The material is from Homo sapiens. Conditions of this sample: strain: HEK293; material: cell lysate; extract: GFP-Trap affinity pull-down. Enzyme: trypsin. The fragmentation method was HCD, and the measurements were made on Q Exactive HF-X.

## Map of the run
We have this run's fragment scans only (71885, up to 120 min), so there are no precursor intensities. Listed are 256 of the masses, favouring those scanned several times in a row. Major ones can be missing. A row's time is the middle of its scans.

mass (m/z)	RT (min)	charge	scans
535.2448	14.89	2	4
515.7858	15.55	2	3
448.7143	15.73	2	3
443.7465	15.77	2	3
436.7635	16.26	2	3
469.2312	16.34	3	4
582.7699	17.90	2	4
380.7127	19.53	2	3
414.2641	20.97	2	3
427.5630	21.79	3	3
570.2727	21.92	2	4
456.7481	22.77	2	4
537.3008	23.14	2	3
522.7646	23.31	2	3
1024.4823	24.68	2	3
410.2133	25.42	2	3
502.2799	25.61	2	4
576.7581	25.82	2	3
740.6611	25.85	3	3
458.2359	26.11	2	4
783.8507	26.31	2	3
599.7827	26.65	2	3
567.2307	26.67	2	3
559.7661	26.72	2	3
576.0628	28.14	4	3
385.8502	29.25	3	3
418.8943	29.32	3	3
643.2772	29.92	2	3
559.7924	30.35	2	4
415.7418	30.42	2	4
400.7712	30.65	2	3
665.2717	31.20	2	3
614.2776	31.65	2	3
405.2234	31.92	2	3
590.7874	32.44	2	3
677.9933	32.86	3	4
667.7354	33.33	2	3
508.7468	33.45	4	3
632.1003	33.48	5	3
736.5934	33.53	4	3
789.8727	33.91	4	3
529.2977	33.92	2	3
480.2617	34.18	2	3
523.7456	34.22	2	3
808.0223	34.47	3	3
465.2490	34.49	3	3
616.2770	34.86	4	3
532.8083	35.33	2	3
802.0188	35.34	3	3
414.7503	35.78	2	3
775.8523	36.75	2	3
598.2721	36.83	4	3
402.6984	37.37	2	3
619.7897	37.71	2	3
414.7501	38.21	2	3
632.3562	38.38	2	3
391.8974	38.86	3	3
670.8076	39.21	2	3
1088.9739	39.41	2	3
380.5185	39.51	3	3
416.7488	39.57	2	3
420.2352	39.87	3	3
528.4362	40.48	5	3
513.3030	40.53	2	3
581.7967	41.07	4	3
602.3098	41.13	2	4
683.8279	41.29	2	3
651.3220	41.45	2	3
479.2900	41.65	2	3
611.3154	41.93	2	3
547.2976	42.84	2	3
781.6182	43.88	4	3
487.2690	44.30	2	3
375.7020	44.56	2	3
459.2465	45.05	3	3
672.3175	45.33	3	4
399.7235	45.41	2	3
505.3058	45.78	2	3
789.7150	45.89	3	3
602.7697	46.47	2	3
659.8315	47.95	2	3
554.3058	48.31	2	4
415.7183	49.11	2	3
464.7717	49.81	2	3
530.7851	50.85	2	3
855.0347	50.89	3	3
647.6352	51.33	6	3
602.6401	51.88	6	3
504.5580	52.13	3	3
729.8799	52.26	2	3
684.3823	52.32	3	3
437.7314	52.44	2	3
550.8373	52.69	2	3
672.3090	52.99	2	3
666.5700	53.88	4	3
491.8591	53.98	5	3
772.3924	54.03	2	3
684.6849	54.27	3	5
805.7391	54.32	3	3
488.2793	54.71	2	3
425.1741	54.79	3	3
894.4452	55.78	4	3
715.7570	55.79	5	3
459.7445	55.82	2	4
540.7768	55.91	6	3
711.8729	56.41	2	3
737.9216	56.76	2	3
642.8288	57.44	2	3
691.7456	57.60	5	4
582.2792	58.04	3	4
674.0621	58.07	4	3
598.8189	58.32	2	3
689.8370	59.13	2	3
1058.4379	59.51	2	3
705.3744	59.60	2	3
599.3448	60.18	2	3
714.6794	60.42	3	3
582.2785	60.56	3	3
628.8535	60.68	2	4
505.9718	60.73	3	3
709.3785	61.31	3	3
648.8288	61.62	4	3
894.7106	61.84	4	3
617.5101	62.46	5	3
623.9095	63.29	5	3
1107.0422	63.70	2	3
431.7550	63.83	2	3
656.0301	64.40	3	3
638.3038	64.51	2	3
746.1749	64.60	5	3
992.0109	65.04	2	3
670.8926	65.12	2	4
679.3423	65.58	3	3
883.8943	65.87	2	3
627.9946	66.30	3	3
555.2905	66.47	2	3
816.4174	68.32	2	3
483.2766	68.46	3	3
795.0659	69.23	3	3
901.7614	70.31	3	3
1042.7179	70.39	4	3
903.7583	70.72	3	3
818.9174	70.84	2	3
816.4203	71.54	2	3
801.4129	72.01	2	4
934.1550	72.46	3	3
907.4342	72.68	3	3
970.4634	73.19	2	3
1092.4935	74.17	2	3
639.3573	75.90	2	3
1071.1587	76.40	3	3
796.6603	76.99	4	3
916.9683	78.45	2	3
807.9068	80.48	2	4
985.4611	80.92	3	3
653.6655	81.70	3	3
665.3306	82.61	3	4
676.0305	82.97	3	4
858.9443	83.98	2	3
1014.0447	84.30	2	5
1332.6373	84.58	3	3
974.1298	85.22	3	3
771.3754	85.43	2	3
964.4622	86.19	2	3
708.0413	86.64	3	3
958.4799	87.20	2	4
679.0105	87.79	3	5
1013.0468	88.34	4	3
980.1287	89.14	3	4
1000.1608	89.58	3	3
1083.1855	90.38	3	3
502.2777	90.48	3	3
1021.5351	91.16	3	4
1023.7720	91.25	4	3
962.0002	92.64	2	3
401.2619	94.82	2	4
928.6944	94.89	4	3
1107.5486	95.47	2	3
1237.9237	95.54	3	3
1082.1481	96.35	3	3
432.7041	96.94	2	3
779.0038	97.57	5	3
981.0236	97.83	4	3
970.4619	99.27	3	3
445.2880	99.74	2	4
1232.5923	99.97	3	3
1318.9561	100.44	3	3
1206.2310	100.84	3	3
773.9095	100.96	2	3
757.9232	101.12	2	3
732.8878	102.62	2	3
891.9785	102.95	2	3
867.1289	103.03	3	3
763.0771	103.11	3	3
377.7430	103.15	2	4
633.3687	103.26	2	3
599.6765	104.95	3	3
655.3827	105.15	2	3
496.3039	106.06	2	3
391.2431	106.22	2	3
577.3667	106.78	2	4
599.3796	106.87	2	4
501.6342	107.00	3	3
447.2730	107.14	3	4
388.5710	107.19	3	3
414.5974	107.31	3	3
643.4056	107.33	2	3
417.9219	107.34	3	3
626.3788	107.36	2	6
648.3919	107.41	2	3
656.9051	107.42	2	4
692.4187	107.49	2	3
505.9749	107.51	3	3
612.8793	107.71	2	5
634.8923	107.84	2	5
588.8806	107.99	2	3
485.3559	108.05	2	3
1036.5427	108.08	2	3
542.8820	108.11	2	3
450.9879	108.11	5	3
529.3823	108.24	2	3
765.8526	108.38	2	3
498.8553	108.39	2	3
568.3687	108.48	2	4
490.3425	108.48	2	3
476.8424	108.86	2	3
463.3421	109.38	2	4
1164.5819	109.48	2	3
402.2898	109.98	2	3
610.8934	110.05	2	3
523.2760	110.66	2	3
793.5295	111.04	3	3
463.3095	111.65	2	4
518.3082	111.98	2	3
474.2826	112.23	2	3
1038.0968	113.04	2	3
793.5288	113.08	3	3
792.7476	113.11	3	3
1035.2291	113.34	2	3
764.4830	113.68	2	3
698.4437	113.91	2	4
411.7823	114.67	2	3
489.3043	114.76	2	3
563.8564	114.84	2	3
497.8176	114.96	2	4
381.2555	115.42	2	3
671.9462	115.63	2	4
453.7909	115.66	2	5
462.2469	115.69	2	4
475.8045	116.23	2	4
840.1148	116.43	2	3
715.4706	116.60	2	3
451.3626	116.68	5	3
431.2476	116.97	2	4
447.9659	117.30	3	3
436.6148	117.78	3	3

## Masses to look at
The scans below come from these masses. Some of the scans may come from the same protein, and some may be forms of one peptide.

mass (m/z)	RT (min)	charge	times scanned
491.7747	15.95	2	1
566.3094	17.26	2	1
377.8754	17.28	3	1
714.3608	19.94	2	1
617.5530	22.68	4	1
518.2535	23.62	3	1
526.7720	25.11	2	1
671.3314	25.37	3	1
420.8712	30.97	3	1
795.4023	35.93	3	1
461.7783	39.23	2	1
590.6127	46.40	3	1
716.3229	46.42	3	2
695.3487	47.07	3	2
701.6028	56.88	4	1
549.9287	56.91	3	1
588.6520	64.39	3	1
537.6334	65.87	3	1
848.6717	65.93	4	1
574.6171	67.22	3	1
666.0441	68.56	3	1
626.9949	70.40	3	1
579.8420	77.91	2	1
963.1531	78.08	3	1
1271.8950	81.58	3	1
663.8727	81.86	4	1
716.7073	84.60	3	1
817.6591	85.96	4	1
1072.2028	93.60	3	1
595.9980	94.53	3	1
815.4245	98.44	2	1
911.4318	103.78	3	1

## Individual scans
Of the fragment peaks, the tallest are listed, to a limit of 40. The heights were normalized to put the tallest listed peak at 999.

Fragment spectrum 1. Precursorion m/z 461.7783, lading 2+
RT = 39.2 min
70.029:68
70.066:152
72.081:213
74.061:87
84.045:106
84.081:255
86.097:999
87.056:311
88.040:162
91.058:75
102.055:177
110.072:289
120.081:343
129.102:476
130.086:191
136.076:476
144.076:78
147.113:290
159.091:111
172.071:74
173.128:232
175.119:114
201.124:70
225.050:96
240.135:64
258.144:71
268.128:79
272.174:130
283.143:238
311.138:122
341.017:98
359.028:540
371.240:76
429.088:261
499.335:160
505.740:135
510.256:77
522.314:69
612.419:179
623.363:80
Interpretation: YFIKVPR [0.99]
Explained peaks: 70.07 [imm(P)], 72.08 [imm(V)], 84.08 [imm(K-NH3)], 86.10 [imm(L/I)], 120.08 [imm(F)], 136.08 [imm(Y)], 175.12 [y1], 272.17 [y2], 283.14 [a2], 311.14 [b2], 371.24 [y3], 499.34 [y4], 612.42 [y5]

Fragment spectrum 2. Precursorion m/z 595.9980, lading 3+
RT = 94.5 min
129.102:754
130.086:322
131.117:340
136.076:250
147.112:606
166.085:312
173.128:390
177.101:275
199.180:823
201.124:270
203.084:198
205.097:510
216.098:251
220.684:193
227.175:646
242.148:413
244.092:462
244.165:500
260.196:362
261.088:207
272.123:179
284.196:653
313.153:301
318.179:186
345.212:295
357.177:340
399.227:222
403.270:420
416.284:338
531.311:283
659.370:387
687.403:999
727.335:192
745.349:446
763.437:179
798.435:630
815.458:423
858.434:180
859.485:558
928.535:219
Interpretation: LQGSVMELLQGVDGVIK [0.99]
Explained peaks: 129.10 [y1-H2O], 130.09 [y1-NH3], 147.11 [y1], 242.15 [b2], 260.20 [y2], 272.12 [GVD internal], 399.23 [y8-H2O++], 416.28 [y4], 531.31 [y5], 687.40 [y7], 727.34 [b7-H2O], 745.35 [b7], 798.44 [y8-NH3], 815.46 [y8], 858.43 [b8], 928.54 [y9]

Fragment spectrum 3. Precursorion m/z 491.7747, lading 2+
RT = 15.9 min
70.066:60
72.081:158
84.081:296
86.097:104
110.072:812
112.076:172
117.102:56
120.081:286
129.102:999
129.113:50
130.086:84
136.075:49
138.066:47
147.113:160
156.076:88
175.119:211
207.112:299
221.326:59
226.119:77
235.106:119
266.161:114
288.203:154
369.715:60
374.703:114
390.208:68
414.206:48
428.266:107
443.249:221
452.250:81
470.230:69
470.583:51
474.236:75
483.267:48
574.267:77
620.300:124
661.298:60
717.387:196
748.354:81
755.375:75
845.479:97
Interpretation: HKNLDTVR [0.90]
Explained peaks: 72.08 [imm(V)], 84.08 [imm(K-NH3)], 86.10 [imm(L/I)], 110.07 [imm(H)], 129.11 [imm(R)], 175.12 [y1], 266.16 [b2], 483.27 [parent-NH3++], 717.39 [y6], 845.48 [y7]

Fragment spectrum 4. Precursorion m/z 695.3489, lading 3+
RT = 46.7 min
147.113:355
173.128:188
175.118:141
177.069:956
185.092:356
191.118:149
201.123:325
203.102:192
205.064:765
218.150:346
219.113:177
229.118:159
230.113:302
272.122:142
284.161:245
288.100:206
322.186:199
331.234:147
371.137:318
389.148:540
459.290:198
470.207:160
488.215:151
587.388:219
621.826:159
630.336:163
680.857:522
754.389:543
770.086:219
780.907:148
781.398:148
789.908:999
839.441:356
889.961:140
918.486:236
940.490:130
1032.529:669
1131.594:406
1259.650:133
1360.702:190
Interpretation: TCTTVAFTQVNSEDKGALAK [0.99]
Explained peaks: 147.11 [y1], 177.07 [a2], 185.09 [TT-H2O internal], 191.12 [AF-CO internal], 201.12 [y2-NH3], 203.10 [TT internal], 205.06 [b2], 218.15 [y2], 219.11 [AF internal], 230.11 [TQ internal], 288.10 [b3-H2O], 331.23 [y3], 389.15 [b4-H2O], 459.29 [y5], 488.22 [b5-H2O], 587.39 [y6], 630.34 [y12++], 680.86 [y13++], 754.39 [y14++], 780.91 [y15-H2O++], 781.40 [y15-NH3++], 789.91 [y15++], 839.44 [y16++], 889.96 [y17++], 918.49 [y9], 940.49 [y18++], 1032.53 [y10], 1131.59 [y11], 1259.65 [y12], 1360.70 [y13]

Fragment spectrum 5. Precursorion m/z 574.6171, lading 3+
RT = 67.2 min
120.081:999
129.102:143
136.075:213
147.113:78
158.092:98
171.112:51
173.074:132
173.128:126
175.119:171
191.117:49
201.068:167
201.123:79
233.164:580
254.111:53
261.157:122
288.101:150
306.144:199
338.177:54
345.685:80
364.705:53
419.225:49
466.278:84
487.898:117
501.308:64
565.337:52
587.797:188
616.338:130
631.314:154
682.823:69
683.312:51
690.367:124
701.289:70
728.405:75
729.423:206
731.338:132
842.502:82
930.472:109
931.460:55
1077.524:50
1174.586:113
Interpretation: FIPCSPFSDYVYKR [0.99]
Explained peaks: 120.08 [imm(F)], 136.08 [imm(Y)], 158.09 [y1-NH3], 173.07 [PC-CO internal], 175.12 [y1], 201.07 [PC internal], 233.16 [a2], 261.16 [b2], 288.10 [PCS internal], 364.71 [y5++], 466.28 [y3], 487.90 [y12+++], 565.34 [y4], 587.80 [y9++], 631.31 [y10++], 682.82 [y11++], 728.41 [y5], 731.34 [y12++], 930.47 [y7], 1077.52 [y8], 1174.59 [y9]

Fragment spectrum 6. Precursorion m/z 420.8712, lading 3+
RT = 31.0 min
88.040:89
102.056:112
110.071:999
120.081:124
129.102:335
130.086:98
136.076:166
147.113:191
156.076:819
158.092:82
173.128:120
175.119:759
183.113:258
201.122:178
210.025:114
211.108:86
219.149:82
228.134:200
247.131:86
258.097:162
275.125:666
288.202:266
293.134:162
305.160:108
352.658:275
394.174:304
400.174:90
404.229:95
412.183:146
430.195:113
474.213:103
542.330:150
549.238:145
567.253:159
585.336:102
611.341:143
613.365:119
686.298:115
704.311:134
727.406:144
Interpretation: SVTGGM[Oxidation]CSVYLK [0.60] / EGEGLGSEGQGIK [0.10]
Explained peaks (top candidate): 129.10 [y1-H2O], 130.09 [y1-NH3], 136.08 [imm(Y)], 147.11 [y1], 549.24 [b6]

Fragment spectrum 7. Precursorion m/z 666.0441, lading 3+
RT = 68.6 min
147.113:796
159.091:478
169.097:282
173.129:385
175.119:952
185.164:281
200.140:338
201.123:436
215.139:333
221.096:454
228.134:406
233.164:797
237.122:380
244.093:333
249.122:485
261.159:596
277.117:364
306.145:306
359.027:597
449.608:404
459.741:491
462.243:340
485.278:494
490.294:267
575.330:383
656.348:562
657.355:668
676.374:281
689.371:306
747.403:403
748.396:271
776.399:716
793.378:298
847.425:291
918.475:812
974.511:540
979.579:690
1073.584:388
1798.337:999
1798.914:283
Interpretation: RASFITANGVSLLKDLYK [0.90]
Explained peaks: 147.11 [y1], 306.15 [ASF internal], 459.74 [b9++], 462.24 [b4], 490.29 [y8++], 575.33 [b5], 657.36 [b13-NH3++], 676.37 [b6], 747.40 [b7], 918.48 [b9], 979.58 [y8]

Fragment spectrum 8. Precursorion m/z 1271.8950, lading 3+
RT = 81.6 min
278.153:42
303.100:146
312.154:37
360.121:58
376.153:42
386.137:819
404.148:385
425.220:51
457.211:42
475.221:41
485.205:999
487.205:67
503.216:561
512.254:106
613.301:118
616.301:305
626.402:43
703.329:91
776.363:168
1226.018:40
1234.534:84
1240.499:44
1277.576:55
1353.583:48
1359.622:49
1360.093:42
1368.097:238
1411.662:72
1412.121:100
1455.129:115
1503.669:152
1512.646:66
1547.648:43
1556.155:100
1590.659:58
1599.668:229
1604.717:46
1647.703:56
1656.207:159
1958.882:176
Interpretation: [Acetyl]-METVISSDSSPAVENEHPQETPESNNSVYTSFMK [0.99]
Explained peaks: 278.15 [y2], 303.10 [b2], 376.15 [a3], 386.14 [b3-H2O], 404.15 [b3], 425.22 [y3], 475.22 [a4], 485.21 [b4-H2O], 503.22 [b4], 512.25 [y4], 613.30 [y5], 616.30 [b5], 703.33 [b6], 776.36 [y6], 1226.02 [y21-NH3++], 1234.53 [y21++], 1277.58 [y11], 1359.62 [y24-NH3++], 1368.10 [y24++], 1455.13 [y26++], 1503.67 [y13], 1512.65 [y27++], 1547.65 [y28-NH3++], 1556.16 [y28++], 1590.66 [y29-H2O++], 1599.67 [y29++], 1604.72 [y14], 1647.70 [y30-NH3++], 1656.21 [y30++], 1958.88 [y17]

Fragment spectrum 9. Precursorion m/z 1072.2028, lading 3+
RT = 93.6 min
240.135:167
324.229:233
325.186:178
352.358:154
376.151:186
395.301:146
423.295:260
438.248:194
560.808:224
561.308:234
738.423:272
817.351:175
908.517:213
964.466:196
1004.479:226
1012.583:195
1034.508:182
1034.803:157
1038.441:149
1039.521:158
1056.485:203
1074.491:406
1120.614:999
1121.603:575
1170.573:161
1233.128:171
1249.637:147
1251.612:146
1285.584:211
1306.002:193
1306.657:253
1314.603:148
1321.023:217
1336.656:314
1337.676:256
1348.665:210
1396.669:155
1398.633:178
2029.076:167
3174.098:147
Interpretation: LPLVVEDFVKDSGACFSASEPDAVHVVLDR [0.60]
Explained peaks: 324.23 [b3], 395.30 [a4], 423.30 [b4], 560.81 [y10++], 561.31 [y10++ isotope], 738.42 [y6], 908.52 [y8], 964.47 [y27+++], 1012.58 [b9], 1034.51 [y29+++], 1120.61 [y10], 1249.64 [y11], 1348.67 [b26-NH3++], 1396.67 [y26++]

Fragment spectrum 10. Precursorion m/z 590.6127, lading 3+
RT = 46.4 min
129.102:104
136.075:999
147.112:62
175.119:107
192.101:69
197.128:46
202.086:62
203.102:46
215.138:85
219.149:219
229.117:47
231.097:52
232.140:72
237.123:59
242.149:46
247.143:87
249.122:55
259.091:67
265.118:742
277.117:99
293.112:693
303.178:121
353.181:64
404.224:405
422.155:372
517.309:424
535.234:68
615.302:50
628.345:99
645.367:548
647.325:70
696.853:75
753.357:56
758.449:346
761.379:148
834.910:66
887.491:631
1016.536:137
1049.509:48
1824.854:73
Interpretation: YTFEIFDGKDNHQR [0.90]
Explained peaks: 136.08 [imm(Y)], 175.12 [y1], 237.12 [a2], 265.12 [b2], 303.18 [y2], 615.30 [y10++], 753.36 [y12++]
Likely interfering peptide: YEELQITAGR (2+), giving 232.14 [y2], 293.11 [b2], 404.22 [y4], 422.16 [b3], 517.31 [y5], 645.37 [y6], 758.45 [y7], 887.49 [y8], 1016.54 [y9]

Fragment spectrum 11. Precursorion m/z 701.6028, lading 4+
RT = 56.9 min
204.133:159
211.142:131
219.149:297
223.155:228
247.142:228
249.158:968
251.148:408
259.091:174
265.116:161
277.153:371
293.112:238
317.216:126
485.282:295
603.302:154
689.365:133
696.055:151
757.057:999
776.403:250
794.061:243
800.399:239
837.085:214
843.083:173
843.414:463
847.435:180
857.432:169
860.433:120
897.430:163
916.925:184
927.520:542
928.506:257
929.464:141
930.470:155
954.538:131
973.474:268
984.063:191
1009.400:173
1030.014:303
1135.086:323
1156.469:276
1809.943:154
Interpretation: IYEEPIILSREPSASEEEKELGER [0.90]
Explained peaks: 211.14 [PI internal], 249.16 [a2], 259.09 [EE internal], 265.12 [YE-CO internal], 277.15 [b2], 293.11 [YE internal], 603.30 [y5], 757.06 [y20+++], 843.08 [y22+++], 843.41 [y7-NH3], 860.43 [y7], 897.43 [y23+++], 916.93 [y16++], 973.47 [y17++], 1030.01 [y18++], 1135.09 [y20++]

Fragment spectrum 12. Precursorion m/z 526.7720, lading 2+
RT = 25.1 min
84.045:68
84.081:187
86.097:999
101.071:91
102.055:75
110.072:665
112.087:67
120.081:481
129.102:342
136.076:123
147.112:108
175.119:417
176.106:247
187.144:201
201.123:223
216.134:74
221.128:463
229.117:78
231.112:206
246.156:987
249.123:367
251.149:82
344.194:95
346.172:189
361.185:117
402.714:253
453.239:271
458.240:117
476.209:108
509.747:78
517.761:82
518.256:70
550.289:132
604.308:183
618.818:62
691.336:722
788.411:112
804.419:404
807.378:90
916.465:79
Interpretation: FNQTLSTNK [0.60]
Explained peaks: 84.05 [imm(Q-NH3)], 84.08 [imm(K-NH3)], 86.10 [imm(L/I)], 101.07 [imm(Q)], 120.08 [imm(F)], 129.10 [y1-H2O], 147.11 [y1], 344.19 [y3-H2O], 453.24 [y8++], 517.76 [parent-H2O++], 518.26 [parent-NH3++], 604.31 [b5], 691.34 [b6]

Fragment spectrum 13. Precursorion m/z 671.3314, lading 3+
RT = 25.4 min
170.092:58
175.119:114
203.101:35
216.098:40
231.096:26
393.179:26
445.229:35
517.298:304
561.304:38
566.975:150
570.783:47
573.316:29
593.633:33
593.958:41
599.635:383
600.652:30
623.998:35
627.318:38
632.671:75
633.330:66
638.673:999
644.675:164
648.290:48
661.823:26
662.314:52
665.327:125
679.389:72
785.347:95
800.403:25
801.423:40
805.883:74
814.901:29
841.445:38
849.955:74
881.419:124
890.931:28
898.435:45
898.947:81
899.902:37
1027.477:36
Interpretation: GGTPAGSARGS[Phospho]PTRPNPPVR [0.80] / GGTPAGS[Phospho]ARGSPTRPNPPVR [0.05]
Explained peaks (top candidate): 175.12 [y1], 216.10 [b3], 517.30 [y9++], 599.64 [y17+++], 638.67 [parent-H3PO4+++], 665.33 [parent-H2O+++], 679.39 [y6], 814.90 [y15++], 849.96 [y17-H3PO4++], 881.42 [b11-H3PO4], 898.95 [y17++]

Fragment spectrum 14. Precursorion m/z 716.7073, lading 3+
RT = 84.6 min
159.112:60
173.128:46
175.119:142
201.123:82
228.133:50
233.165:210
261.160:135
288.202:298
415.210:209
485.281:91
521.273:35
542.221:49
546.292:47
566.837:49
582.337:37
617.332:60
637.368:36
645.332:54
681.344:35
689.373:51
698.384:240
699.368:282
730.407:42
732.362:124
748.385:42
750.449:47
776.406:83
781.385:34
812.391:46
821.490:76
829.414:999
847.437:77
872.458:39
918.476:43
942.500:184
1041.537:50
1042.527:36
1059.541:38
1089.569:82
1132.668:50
Interpretation: LFEGVAINNTFLPSQNDLR [0.99]
Explained peaks: 175.12 [y1], 228.13 [IN internal], 233.17 [a2], 261.16 [b2], 288.20 [y2], 415.21 [y7++], 542.22 [PSQND internal], 546.29 [b5], 617.33 [b6], 645.33 [y5], 730.41 [b7], 732.36 [y6], 812.39 [y7-NH3], 829.41 [y7], 942.50 [y8], 1041.54 [b10-H2O], 1042.53 [b10-NH3], 1059.54 [b10], 1089.57 [y9]

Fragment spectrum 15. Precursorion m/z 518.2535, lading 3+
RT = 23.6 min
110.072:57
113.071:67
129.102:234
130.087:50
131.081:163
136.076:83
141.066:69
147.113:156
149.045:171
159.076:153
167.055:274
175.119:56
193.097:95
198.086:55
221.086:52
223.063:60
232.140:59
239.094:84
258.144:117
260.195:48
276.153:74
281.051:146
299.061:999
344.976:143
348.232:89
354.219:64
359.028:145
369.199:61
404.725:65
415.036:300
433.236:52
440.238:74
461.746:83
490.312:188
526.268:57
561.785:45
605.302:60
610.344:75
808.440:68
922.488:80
Interpretation: GTGGASAEGGPTGLAHGR [0.99]
Explained peaks: 110.07 [imm(H)], 131.08 [a2], 141.07 [b2-H2O], 159.08 [b2], 175.12 [y1], 198.09 [b3-H2O], 232.14 [y2], 369.20 [y3], 404.73 [y8++], 433.24 [y9++], 440.24 [y4], 461.75 [y10++], 526.27 [y11++], 561.79 [y12++], 605.30 [y13++], 610.34 [y6], 808.44 [y8], 922.49 [y10]

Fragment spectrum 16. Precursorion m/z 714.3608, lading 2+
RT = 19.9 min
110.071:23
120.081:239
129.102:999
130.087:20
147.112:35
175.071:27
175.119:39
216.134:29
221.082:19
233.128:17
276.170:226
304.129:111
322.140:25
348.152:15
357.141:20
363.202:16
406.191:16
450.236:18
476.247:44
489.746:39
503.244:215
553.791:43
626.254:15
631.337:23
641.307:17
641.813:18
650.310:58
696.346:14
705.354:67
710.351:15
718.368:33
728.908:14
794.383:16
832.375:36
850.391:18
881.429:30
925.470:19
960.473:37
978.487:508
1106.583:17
Interpretation: SSFKPYSKPGSDK [0.99]
Explained peaks: 120.08 [imm(F)], 129.10 [y1-H2O], 130.09 [y1-NH3], 147.11 [y1], 175.07 [b2], 216.13 [SK internal], 276.17 [FK internal], 304.13 [b3-H2O], 322.14 [b3], 348.15 [PYS internal], 357.14 [PGSD internal], 363.20 [SFK internal], 406.19 [y4], 450.24 [b4], 476.25 [KPYS internal], 489.75 [y9++], 503.24 [y5], 553.79 [y10++], 631.34 [y6], 641.31 [b12++], 641.81 [b12++ isotope], 705.35 [parent-H2O++], 710.35 [b6], 718.37 [y7], 881.43 [y8], 925.47 [b8], 960.47 [y9-H2O], 978.49 [y9], 1106.58 [y10]

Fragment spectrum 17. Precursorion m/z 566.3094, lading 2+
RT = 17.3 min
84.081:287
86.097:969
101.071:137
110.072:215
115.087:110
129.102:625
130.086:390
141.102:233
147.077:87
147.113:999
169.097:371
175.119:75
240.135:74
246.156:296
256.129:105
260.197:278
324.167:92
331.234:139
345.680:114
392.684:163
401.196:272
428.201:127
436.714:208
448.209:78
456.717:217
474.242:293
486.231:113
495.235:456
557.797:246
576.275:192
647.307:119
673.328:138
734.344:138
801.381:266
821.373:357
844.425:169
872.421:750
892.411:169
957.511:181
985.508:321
Interpretation: NTRETAQAIK [0.90]
Explained peaks: 84.08 [imm(K-NH3)], 86.10 [imm(L/I)], 101.07 [imm(Q)], 129.10 [y1-H2O], 130.09 [y1-NH3], 147.11 [y1], 260.20 [y2], 331.23 [y3], 392.68 [b7-NH3++], 401.20 [b7++], 428.20 [b8-NH3++], 436.71 [b8++], 557.80 [parent-NH3++], 673.33 [b6], 801.38 [b7], 844.43 [a8], 872.42 [b8], 957.51 [a9], 985.51 [b9]
Likely interfering peptide: AAPASSAGASDAR (2+), giving 175.12 [y1], 240.14 [b3], 246.16 [y2], 576.28 [y6], 647.31 [y7], 734.34 [y8], 821.37 [y9], 892.41 [y10]

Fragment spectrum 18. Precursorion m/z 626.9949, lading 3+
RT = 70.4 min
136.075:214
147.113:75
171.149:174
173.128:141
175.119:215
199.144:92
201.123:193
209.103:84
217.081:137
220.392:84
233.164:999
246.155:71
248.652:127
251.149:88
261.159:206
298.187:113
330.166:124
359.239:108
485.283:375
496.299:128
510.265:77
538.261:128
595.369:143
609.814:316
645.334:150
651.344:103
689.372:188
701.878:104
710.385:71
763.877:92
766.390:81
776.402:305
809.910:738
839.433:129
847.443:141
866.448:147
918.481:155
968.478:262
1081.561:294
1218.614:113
Interpretation: FLSELAHLEEDVHLAR [0.99]
Explained peaks: 173.13 [LS-CO internal], 175.12 [y1], 201.12 [LS internal], 209.10 [AH internal], 217.08 [SE internal], 233.16 [a2], 246.16 [y2], 248.65 [y4++], 251.15 [HL internal], 261.16 [b2], 298.19 [y5++], 330.17 [LSE internal], 359.24 [y3], 496.30 [y4], 595.37 [y5], 609.81 [y10++], 645.33 [y11++], 701.88 [y12++], 710.39 [y6], 766.39 [y13++], 809.91 [y14++], 839.43 [y7], 866.45 [y15++], 968.48 [y8], 1081.56 [y9], 1218.61 [y10]

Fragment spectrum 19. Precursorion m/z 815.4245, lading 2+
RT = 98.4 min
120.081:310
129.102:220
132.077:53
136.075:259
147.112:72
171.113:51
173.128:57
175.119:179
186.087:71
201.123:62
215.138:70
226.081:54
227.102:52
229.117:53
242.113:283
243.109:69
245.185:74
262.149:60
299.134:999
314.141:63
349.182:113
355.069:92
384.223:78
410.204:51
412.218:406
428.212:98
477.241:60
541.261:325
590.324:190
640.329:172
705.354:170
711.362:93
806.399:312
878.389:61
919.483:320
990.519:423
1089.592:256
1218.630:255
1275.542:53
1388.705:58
Interpretation: [Acetyl]-AQGLEVALTDLQSSR [0.99]
Explained peaks: 171.11 [GL internal], 175.12 [y1], 186.09 [QG internal], 201.12 [EV-CO internal], 215.14 [LT internal], 229.12 [EV internal], 242.11 [b2], 262.15 [y2], 299.13 [b3], 349.18 [y3], 384.22 [a4], 412.22 [b4], 428.21 [QGLE internal], 477.24 [y4], 541.26 [b5], 590.32 [y5], 640.33 [b6], 705.35 [y6], 711.36 [b7], 806.40 [y7], 919.48 [y8], 990.52 [y9], 1089.59 [y10], 1218.63 [y11]

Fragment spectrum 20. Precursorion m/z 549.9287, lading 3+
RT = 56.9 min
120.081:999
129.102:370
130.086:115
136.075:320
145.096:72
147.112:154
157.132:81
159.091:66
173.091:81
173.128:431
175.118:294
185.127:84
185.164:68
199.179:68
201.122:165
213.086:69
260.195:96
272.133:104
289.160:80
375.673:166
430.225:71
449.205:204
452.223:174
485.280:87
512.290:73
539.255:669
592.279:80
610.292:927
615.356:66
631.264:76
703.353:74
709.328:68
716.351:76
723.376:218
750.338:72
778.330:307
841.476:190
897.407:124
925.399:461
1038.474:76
Interpretation: TDEREFFLASYNR [0.99]
Explained peaks: 120.08 [imm(F)], 136.08 [imm(Y)], 157.13 [LA-CO internal], 175.12 [y1], 185.13 [LA internal], 272.13 [y2-NH3], 289.16 [y2], 452.22 [y3], 539.26 [y4], 592.28 [y5-H2O], 610.29 [y5], 631.26 [b5], 716.35 [y11++], 723.38 [y6], 750.34 [a6], 778.33 [b6], 897.41 [a7], 925.40 [b7], 1038.47 [b8]

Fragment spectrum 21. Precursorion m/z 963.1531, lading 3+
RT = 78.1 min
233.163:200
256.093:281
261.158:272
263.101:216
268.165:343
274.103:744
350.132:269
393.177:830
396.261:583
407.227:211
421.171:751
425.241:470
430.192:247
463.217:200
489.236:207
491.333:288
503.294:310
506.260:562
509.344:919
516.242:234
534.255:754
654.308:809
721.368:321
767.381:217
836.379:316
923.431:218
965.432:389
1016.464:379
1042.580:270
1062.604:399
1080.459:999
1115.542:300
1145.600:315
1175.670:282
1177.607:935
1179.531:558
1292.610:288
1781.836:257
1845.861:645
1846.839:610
Interpretation: ASDFLPAVKIPQQAELVDEDAM[Oxidation]SQIR [0.90]
Explained peaks: 233.16 [FL-CO internal], 256.09 [b3-H2O], 261.16 [FL internal], 263.10 [DF internal], 268.17 [PAV internal], 274.10 [b3], 350.13 [SDF internal], 393.18 [a4], 396.26 [PAVK internal], 421.17 [b4], 463.22 [SDFL internal], 503.29 [y4], 506.26 [a5], 509.34 [PAVKI internal], 516.24 [b5-H2O], 534.26 [b5], 721.37 [y6], 923.43 [y16++], 965.43 [y8], 1016.46 [y9-CH4SO], 1042.58 [b10], 1080.46 [y9], 1145.60 [y21-CH4SO++], 1177.61 [y21++], 1179.53 [y10], 1292.61 [y11], 1845.86 [y16]

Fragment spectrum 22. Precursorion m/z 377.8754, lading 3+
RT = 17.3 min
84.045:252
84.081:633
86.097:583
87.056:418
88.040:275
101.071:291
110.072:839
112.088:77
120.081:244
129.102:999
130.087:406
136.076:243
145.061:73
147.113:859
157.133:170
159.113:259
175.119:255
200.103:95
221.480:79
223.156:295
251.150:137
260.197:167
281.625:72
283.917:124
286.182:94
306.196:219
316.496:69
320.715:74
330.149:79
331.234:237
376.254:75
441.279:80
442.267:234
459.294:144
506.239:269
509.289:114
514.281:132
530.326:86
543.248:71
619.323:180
Same neutral mass as scan 17, in a different charge state and at about the same time. Recurring here: that scan's y1, y2 and y3.
Interpretation: NTRETAQAIK [0.99]
Explained peaks: 84.05 [imm(E-H2O)], 84.08 [imm(K-NH3)], 86.10 [imm(L/I)], 87.06 [a1], 101.07 [imm(Q)], 112.09 [imm(R-NH3)], 129.10 [y1-H2O], 130.09 [y1-NH3], 147.11 [y1], 260.20 [y2], 331.23 [y3], 441.28 [y4-H2O], 442.27 [y4-NH3], 459.29 [y4], 509.29 [y9++], 530.33 [y5]

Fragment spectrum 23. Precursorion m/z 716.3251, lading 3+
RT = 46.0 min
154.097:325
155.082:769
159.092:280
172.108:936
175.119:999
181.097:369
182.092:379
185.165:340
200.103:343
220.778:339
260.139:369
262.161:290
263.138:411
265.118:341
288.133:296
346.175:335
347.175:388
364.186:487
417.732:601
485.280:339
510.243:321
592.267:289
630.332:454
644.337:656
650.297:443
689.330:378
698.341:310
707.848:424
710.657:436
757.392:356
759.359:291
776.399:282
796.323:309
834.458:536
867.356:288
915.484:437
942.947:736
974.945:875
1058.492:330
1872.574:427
Interpretation: unidentified

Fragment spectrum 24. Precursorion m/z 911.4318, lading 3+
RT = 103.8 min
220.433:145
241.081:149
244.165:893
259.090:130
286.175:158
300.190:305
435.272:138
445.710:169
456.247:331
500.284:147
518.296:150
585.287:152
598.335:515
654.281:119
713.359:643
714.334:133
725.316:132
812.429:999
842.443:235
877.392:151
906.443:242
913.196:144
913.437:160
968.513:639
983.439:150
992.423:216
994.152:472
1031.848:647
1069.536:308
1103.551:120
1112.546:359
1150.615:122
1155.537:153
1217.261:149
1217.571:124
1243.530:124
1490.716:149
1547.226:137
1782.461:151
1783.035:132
Interpretation: SVLFAVASALVNCTNSYDYEEPDPK [0.90]
Explained peaks: 244.17 [y2], 300.19 [b3], 456.25 [y4], 500.28 [b5-H2O], 518.30 [b5], 585.29 [y5], 714.33 [y6], 877.39 [y7], 992.42 [y8]

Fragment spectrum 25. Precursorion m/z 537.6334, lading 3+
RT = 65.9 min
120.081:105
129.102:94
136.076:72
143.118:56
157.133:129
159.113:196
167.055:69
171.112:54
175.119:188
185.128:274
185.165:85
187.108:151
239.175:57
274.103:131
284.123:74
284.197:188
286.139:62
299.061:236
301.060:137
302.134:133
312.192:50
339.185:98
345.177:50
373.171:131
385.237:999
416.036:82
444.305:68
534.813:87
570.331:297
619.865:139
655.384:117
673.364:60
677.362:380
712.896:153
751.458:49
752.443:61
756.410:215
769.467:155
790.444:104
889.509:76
Interpretation: VSDAVAALDPLDLRR [0.99]
Explained peaks: 143.12 [AV-CO internal], 159.11 [a2], 171.11 [AV internal], 175.12 [y1], 187.11 [b2], 274.10 [SDA internal], 284.12 [b3-H2O], 286.14 [DAV internal], 302.13 [b3], 345.18 [a4], 373.17 [b4], 385.24 [y6++], 444.31 [y3], 534.81 [y9++], 570.33 [y10++], 619.87 [y11++], 655.38 [y12++], 712.90 [y13++], 751.46 [y6-H2O], 752.44 [y6-NH3], 756.41 [y14++], 769.47 [y6]
Likely interfering peptide: LAVLPYELR (2+), giving 185.13 [b2], 284.20 [b3], 677.36 [y5], 790.44 [y6], 889.51 [y7]

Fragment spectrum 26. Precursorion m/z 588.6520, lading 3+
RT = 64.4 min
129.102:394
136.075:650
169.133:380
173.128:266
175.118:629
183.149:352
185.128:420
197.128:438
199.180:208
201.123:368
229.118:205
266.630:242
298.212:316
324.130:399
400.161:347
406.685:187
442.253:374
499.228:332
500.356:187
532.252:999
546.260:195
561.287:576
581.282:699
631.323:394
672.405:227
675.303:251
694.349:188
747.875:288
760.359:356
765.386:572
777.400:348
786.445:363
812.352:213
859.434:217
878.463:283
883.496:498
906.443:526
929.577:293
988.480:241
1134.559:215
Interpretation: FDHVPLATPNGDVLIR [0.90]
Explained peaks: 175.12 [y1], 400.16 [b3], 442.25 [y8++], 499.23 [b4], 500.36 [y4], 672.41 [y6], 786.45 [y7], 883.50 [y8]

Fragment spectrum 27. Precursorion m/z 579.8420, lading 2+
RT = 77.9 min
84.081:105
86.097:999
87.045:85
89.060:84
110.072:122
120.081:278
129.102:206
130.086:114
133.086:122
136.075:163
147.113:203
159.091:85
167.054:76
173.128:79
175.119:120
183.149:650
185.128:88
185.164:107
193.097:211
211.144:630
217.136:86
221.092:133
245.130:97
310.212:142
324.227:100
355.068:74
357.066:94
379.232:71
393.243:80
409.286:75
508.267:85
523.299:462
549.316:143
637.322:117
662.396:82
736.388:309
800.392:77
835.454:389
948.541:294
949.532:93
Interpretation: LPLVVEDFVK [0.99]
Explained peaks: 84.08 [imm(K-NH3)], 86.10 [imm(L/I)], 120.08 [imm(F)], 129.10 [y1-H2O], 130.09 [y1-NH3], 147.11 [y1], 183.15 [a2], 211.14 [b2], 310.21 [PLV internal], 324.23 [b3], 393.24 [y3], 523.30 [y9++], 637.32 [y5], 736.39 [y6], 835.45 [y7], 948.54 [y8]

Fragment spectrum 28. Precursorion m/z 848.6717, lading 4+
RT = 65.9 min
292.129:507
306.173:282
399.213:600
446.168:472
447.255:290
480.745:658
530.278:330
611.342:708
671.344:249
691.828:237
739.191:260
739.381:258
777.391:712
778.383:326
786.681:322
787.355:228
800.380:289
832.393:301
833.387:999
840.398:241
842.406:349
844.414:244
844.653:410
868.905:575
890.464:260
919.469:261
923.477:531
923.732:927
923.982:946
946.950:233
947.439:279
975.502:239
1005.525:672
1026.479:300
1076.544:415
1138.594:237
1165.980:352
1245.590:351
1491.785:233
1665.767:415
Interpretation: ERPTYPELMQHPFFTLHESKGTDVASFVK [0.60]
Explained peaks: 691.83 [b11++], 777.39 [y27++++], 844.41 [parent-NH3++++], 923.48 [y9], 1005.53 [y18++], 1138.59 [y11], 1245.59 [b10]

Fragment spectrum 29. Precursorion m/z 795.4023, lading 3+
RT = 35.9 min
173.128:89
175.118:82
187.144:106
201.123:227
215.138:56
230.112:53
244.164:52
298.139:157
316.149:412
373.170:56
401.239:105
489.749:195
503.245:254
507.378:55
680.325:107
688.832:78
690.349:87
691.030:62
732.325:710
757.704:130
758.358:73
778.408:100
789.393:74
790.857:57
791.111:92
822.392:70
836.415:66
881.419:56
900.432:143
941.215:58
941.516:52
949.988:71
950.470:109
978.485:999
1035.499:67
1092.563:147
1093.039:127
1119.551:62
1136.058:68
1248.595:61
Against scan 16, the neutral mass is about 956.48 Da heavier. Recurring here: scan 16's y5, y9 and y9++. Moved by the same mass, divided by the ion's charge: that scan's b12++ to 1119.55 (b21++ here).
Interpretation: LSDIGVEDKSSFKPYSKPGSDK [0.90]
Explained peaks: 173.13 [a2], 201.12 [b2], 298.14 [b3-H2O], 316.15 [b3], 373.17 [EDK internal], 489.75 [y9++], 503.25 [y5], 757.70 [y21+++], 778.41 [y14++], 789.39 [parent-H2O+++], 900.43 [y16++], 949.99 [y17++], 978.49 [y9], 1119.55 [b21++], 1136.06 [y21++]

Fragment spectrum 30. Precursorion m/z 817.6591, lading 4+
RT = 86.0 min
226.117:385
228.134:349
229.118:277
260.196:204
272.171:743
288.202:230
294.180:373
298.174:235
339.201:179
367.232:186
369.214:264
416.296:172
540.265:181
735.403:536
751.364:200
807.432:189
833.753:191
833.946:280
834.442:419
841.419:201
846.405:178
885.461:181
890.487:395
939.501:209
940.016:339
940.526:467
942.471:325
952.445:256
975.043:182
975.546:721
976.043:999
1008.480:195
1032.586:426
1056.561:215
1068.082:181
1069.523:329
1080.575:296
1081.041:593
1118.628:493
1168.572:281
Interpretation: QVVEEPSPQLPADKFSAEFVDFTSQCLKK [0.60]
Explained peaks: 228.13 [b2], 751.36 [b7-H2O], 807.43 [y7], 833.75 [y22+++], 1069.52 [y9], 1081.04 [y19++]

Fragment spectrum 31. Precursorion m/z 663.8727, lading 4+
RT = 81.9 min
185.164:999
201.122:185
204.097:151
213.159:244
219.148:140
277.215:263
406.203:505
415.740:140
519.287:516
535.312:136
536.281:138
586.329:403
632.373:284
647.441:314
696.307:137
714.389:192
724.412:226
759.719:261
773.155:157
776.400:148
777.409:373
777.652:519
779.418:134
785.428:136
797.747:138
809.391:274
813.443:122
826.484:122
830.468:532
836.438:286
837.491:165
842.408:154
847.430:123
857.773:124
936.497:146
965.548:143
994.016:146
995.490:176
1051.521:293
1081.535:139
Interpretation: KGISDLVLKEYLDNVQLGHILER [0.60]
Explained peaks: 724.41 [y6], 785.43 [y13++], 837.49 [y7], 965.55 [y8]

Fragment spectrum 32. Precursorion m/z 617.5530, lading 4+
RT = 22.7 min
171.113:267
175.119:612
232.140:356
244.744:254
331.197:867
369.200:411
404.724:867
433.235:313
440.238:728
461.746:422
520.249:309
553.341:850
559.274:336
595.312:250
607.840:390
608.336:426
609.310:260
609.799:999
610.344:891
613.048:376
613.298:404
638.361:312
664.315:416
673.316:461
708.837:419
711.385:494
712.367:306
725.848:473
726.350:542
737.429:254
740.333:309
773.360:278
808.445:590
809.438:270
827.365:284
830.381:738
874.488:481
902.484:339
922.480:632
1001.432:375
Relative to scan 15, the neutral mass is about 914.44 Da heavier. Recurring here: scan 15's y3, y4, y6, y8, y8++, y9++, y10 and y10++.
Interpretation: KDTDVGGGGKGTGGASAEGGPTGLAHGR [0.90]
Explained peaks: 171.11 [GL internal], 175.12 [y1], 232.14 [y2], 369.20 [y3], 404.72 [y8++], 433.24 [y9++], 440.24 [y4], 461.75 [y10++], 559.27 [b5], 610.34 [y6], 613.05 [parent-H2O++++], 613.30 [parent-NH3++++], 664.32 [b16-H2O++], 673.32 [b7], 708.84 [b17++], 711.39 [y7], 773.36 [b18++], 808.45 [y8], 830.38 [b20++], 922.48 [y10]
Likely interfering peptide: FSSSSGYGGGSSR (2+), giving 520.25 [y6], 740.33 [y8], 827.37 [y9], 1001.43 [y11]

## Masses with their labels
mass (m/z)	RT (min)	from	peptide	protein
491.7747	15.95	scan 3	HKNLDTVR	KATNB1
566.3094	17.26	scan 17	NTRETAQAIK	RPL17
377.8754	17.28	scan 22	NTRETAQAIK	RPL17
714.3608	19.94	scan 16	SSFKPYSKPGSDK	ZNF503
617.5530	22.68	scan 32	KDTDVGGGGKGTGGASAEGGPTGLAHGR	ZNF503
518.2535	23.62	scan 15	GTGGASAEGGPTGLAHGR	ZNF503
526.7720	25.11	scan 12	FNQTLSTNK (uncertain)	ABHD18, if the peptide is right
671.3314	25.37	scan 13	GGTPAGSARGS[Phospho]PTRPNPPVR (site uncertain)	DPYSL3 (or a close relative)
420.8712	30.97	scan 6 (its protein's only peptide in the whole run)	SVTGGM[Oxidation]CSVYLK (uncertain)	SUPT5H, if the peptide is right (rests on one peptide)
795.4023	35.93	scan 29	LSDIGVEDKSSFKPYSKPGSDK	ZNF503
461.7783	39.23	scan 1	YFIKVPR	FOXK1 (or a close relative)
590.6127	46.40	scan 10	YTFEIFDGKDNHQR	MYOM2
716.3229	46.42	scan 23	unknown	-
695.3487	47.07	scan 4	TCTTVAFTQVNSEDKGALAK	RPL7A
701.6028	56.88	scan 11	IYEEPIILSREPSASEEEKELGER	RAD54B
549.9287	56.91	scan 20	TDEREFFLASYNR	TTL
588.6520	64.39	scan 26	FDHVPLATPNGDVLIR	ABCD3
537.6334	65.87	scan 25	VSDAVAALDPLDLRR	MYOM2
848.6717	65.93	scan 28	ERPTYPELMQHPFFTLHESKGTDVASFVK (uncertain)	MAP2K6, if the peptide is right
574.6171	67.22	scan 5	FIPCSPFSDYVYKR	DPYSL3 (or a close relative)
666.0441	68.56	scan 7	RASFITANGVSLLKDLYK	UNC45A
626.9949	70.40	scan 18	FLSELAHLEEDVHLAR	MYOM2
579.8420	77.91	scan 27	LPLVVEDFVK	GATD1
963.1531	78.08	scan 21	ASDFLPAVKIPQQAELVDEDAM[Oxidation]SQIR	KATNB1
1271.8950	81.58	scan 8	[Acetyl]-METVISSDSSPAVENEHPQETPESNNSVYTSFMK	PRKAG1
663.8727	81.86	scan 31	KGISDLVLKEYLDNVQLGHILER (uncertain)	ABCD3, if the peptide is right
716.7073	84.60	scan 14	LFEGVAINNTFLPSQNDLR	RAD54B
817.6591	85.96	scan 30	QVVEEPSPQLPADKFSAEFVDFTSQCLKK (uncertain)	MAP2K6, if the peptide is right
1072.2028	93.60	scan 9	LPLVVEDFVKDSGACFSASEPDAVHVVLDR (uncertain)	GATD1, if the peptide is right
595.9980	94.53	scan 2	LQGSVMELLQGVDGVIK	TRIM5
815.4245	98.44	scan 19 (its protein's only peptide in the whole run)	[Acetyl]-AQGLEVALTDLQSSR	TGM5 (rests on one peptide)
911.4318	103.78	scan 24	SVLFAVASALVNCTNSYDYEEPDPK	UNC45A

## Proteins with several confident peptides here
- Scans 3 and 21: 2 peptides of Katanin p80 WD40 repeat-containing subunit B1 (KATNB1, Q9BVA0). These scans cover residues 467-492 and 506-513 of its 655 residues.
- Scans 5 and 13: 2 peptides of Isoform LCRMP-4 of Dihydropyrimidinase-related protein 3 (DPYSL3, Q14195-2). These scans cover residues 582-595 and 626-645 of its 684 residues. Each could also come from a close relative.
- Scans 7 and 24: 2 peptides of Protein unc-45 homolog A (UNC45A, Q9H3U1). These scans cover residues 470-487 and 584-608 of its 944 residues.
- Scans 10, 18 and 25: 3 peptides of Myomesin-2 (MYOM2, P54296). These scans cover residues 104-119, 471-485 and 1301-1314 of its 1465 residues.
- Scans 11 and 14: 2 peptides of DNA repair and recombination protein RAD54B (RAD54B, Q9Y620). These scans cover residues 43-61 and 491-514 of its 910 residues.
- Scans 15, 16, 29 and 32: 4 peptides of Zinc finger protein 503 (ZNF503, Q96F45). These scans cover residues 164-185 and 256-283 of its 646 residues.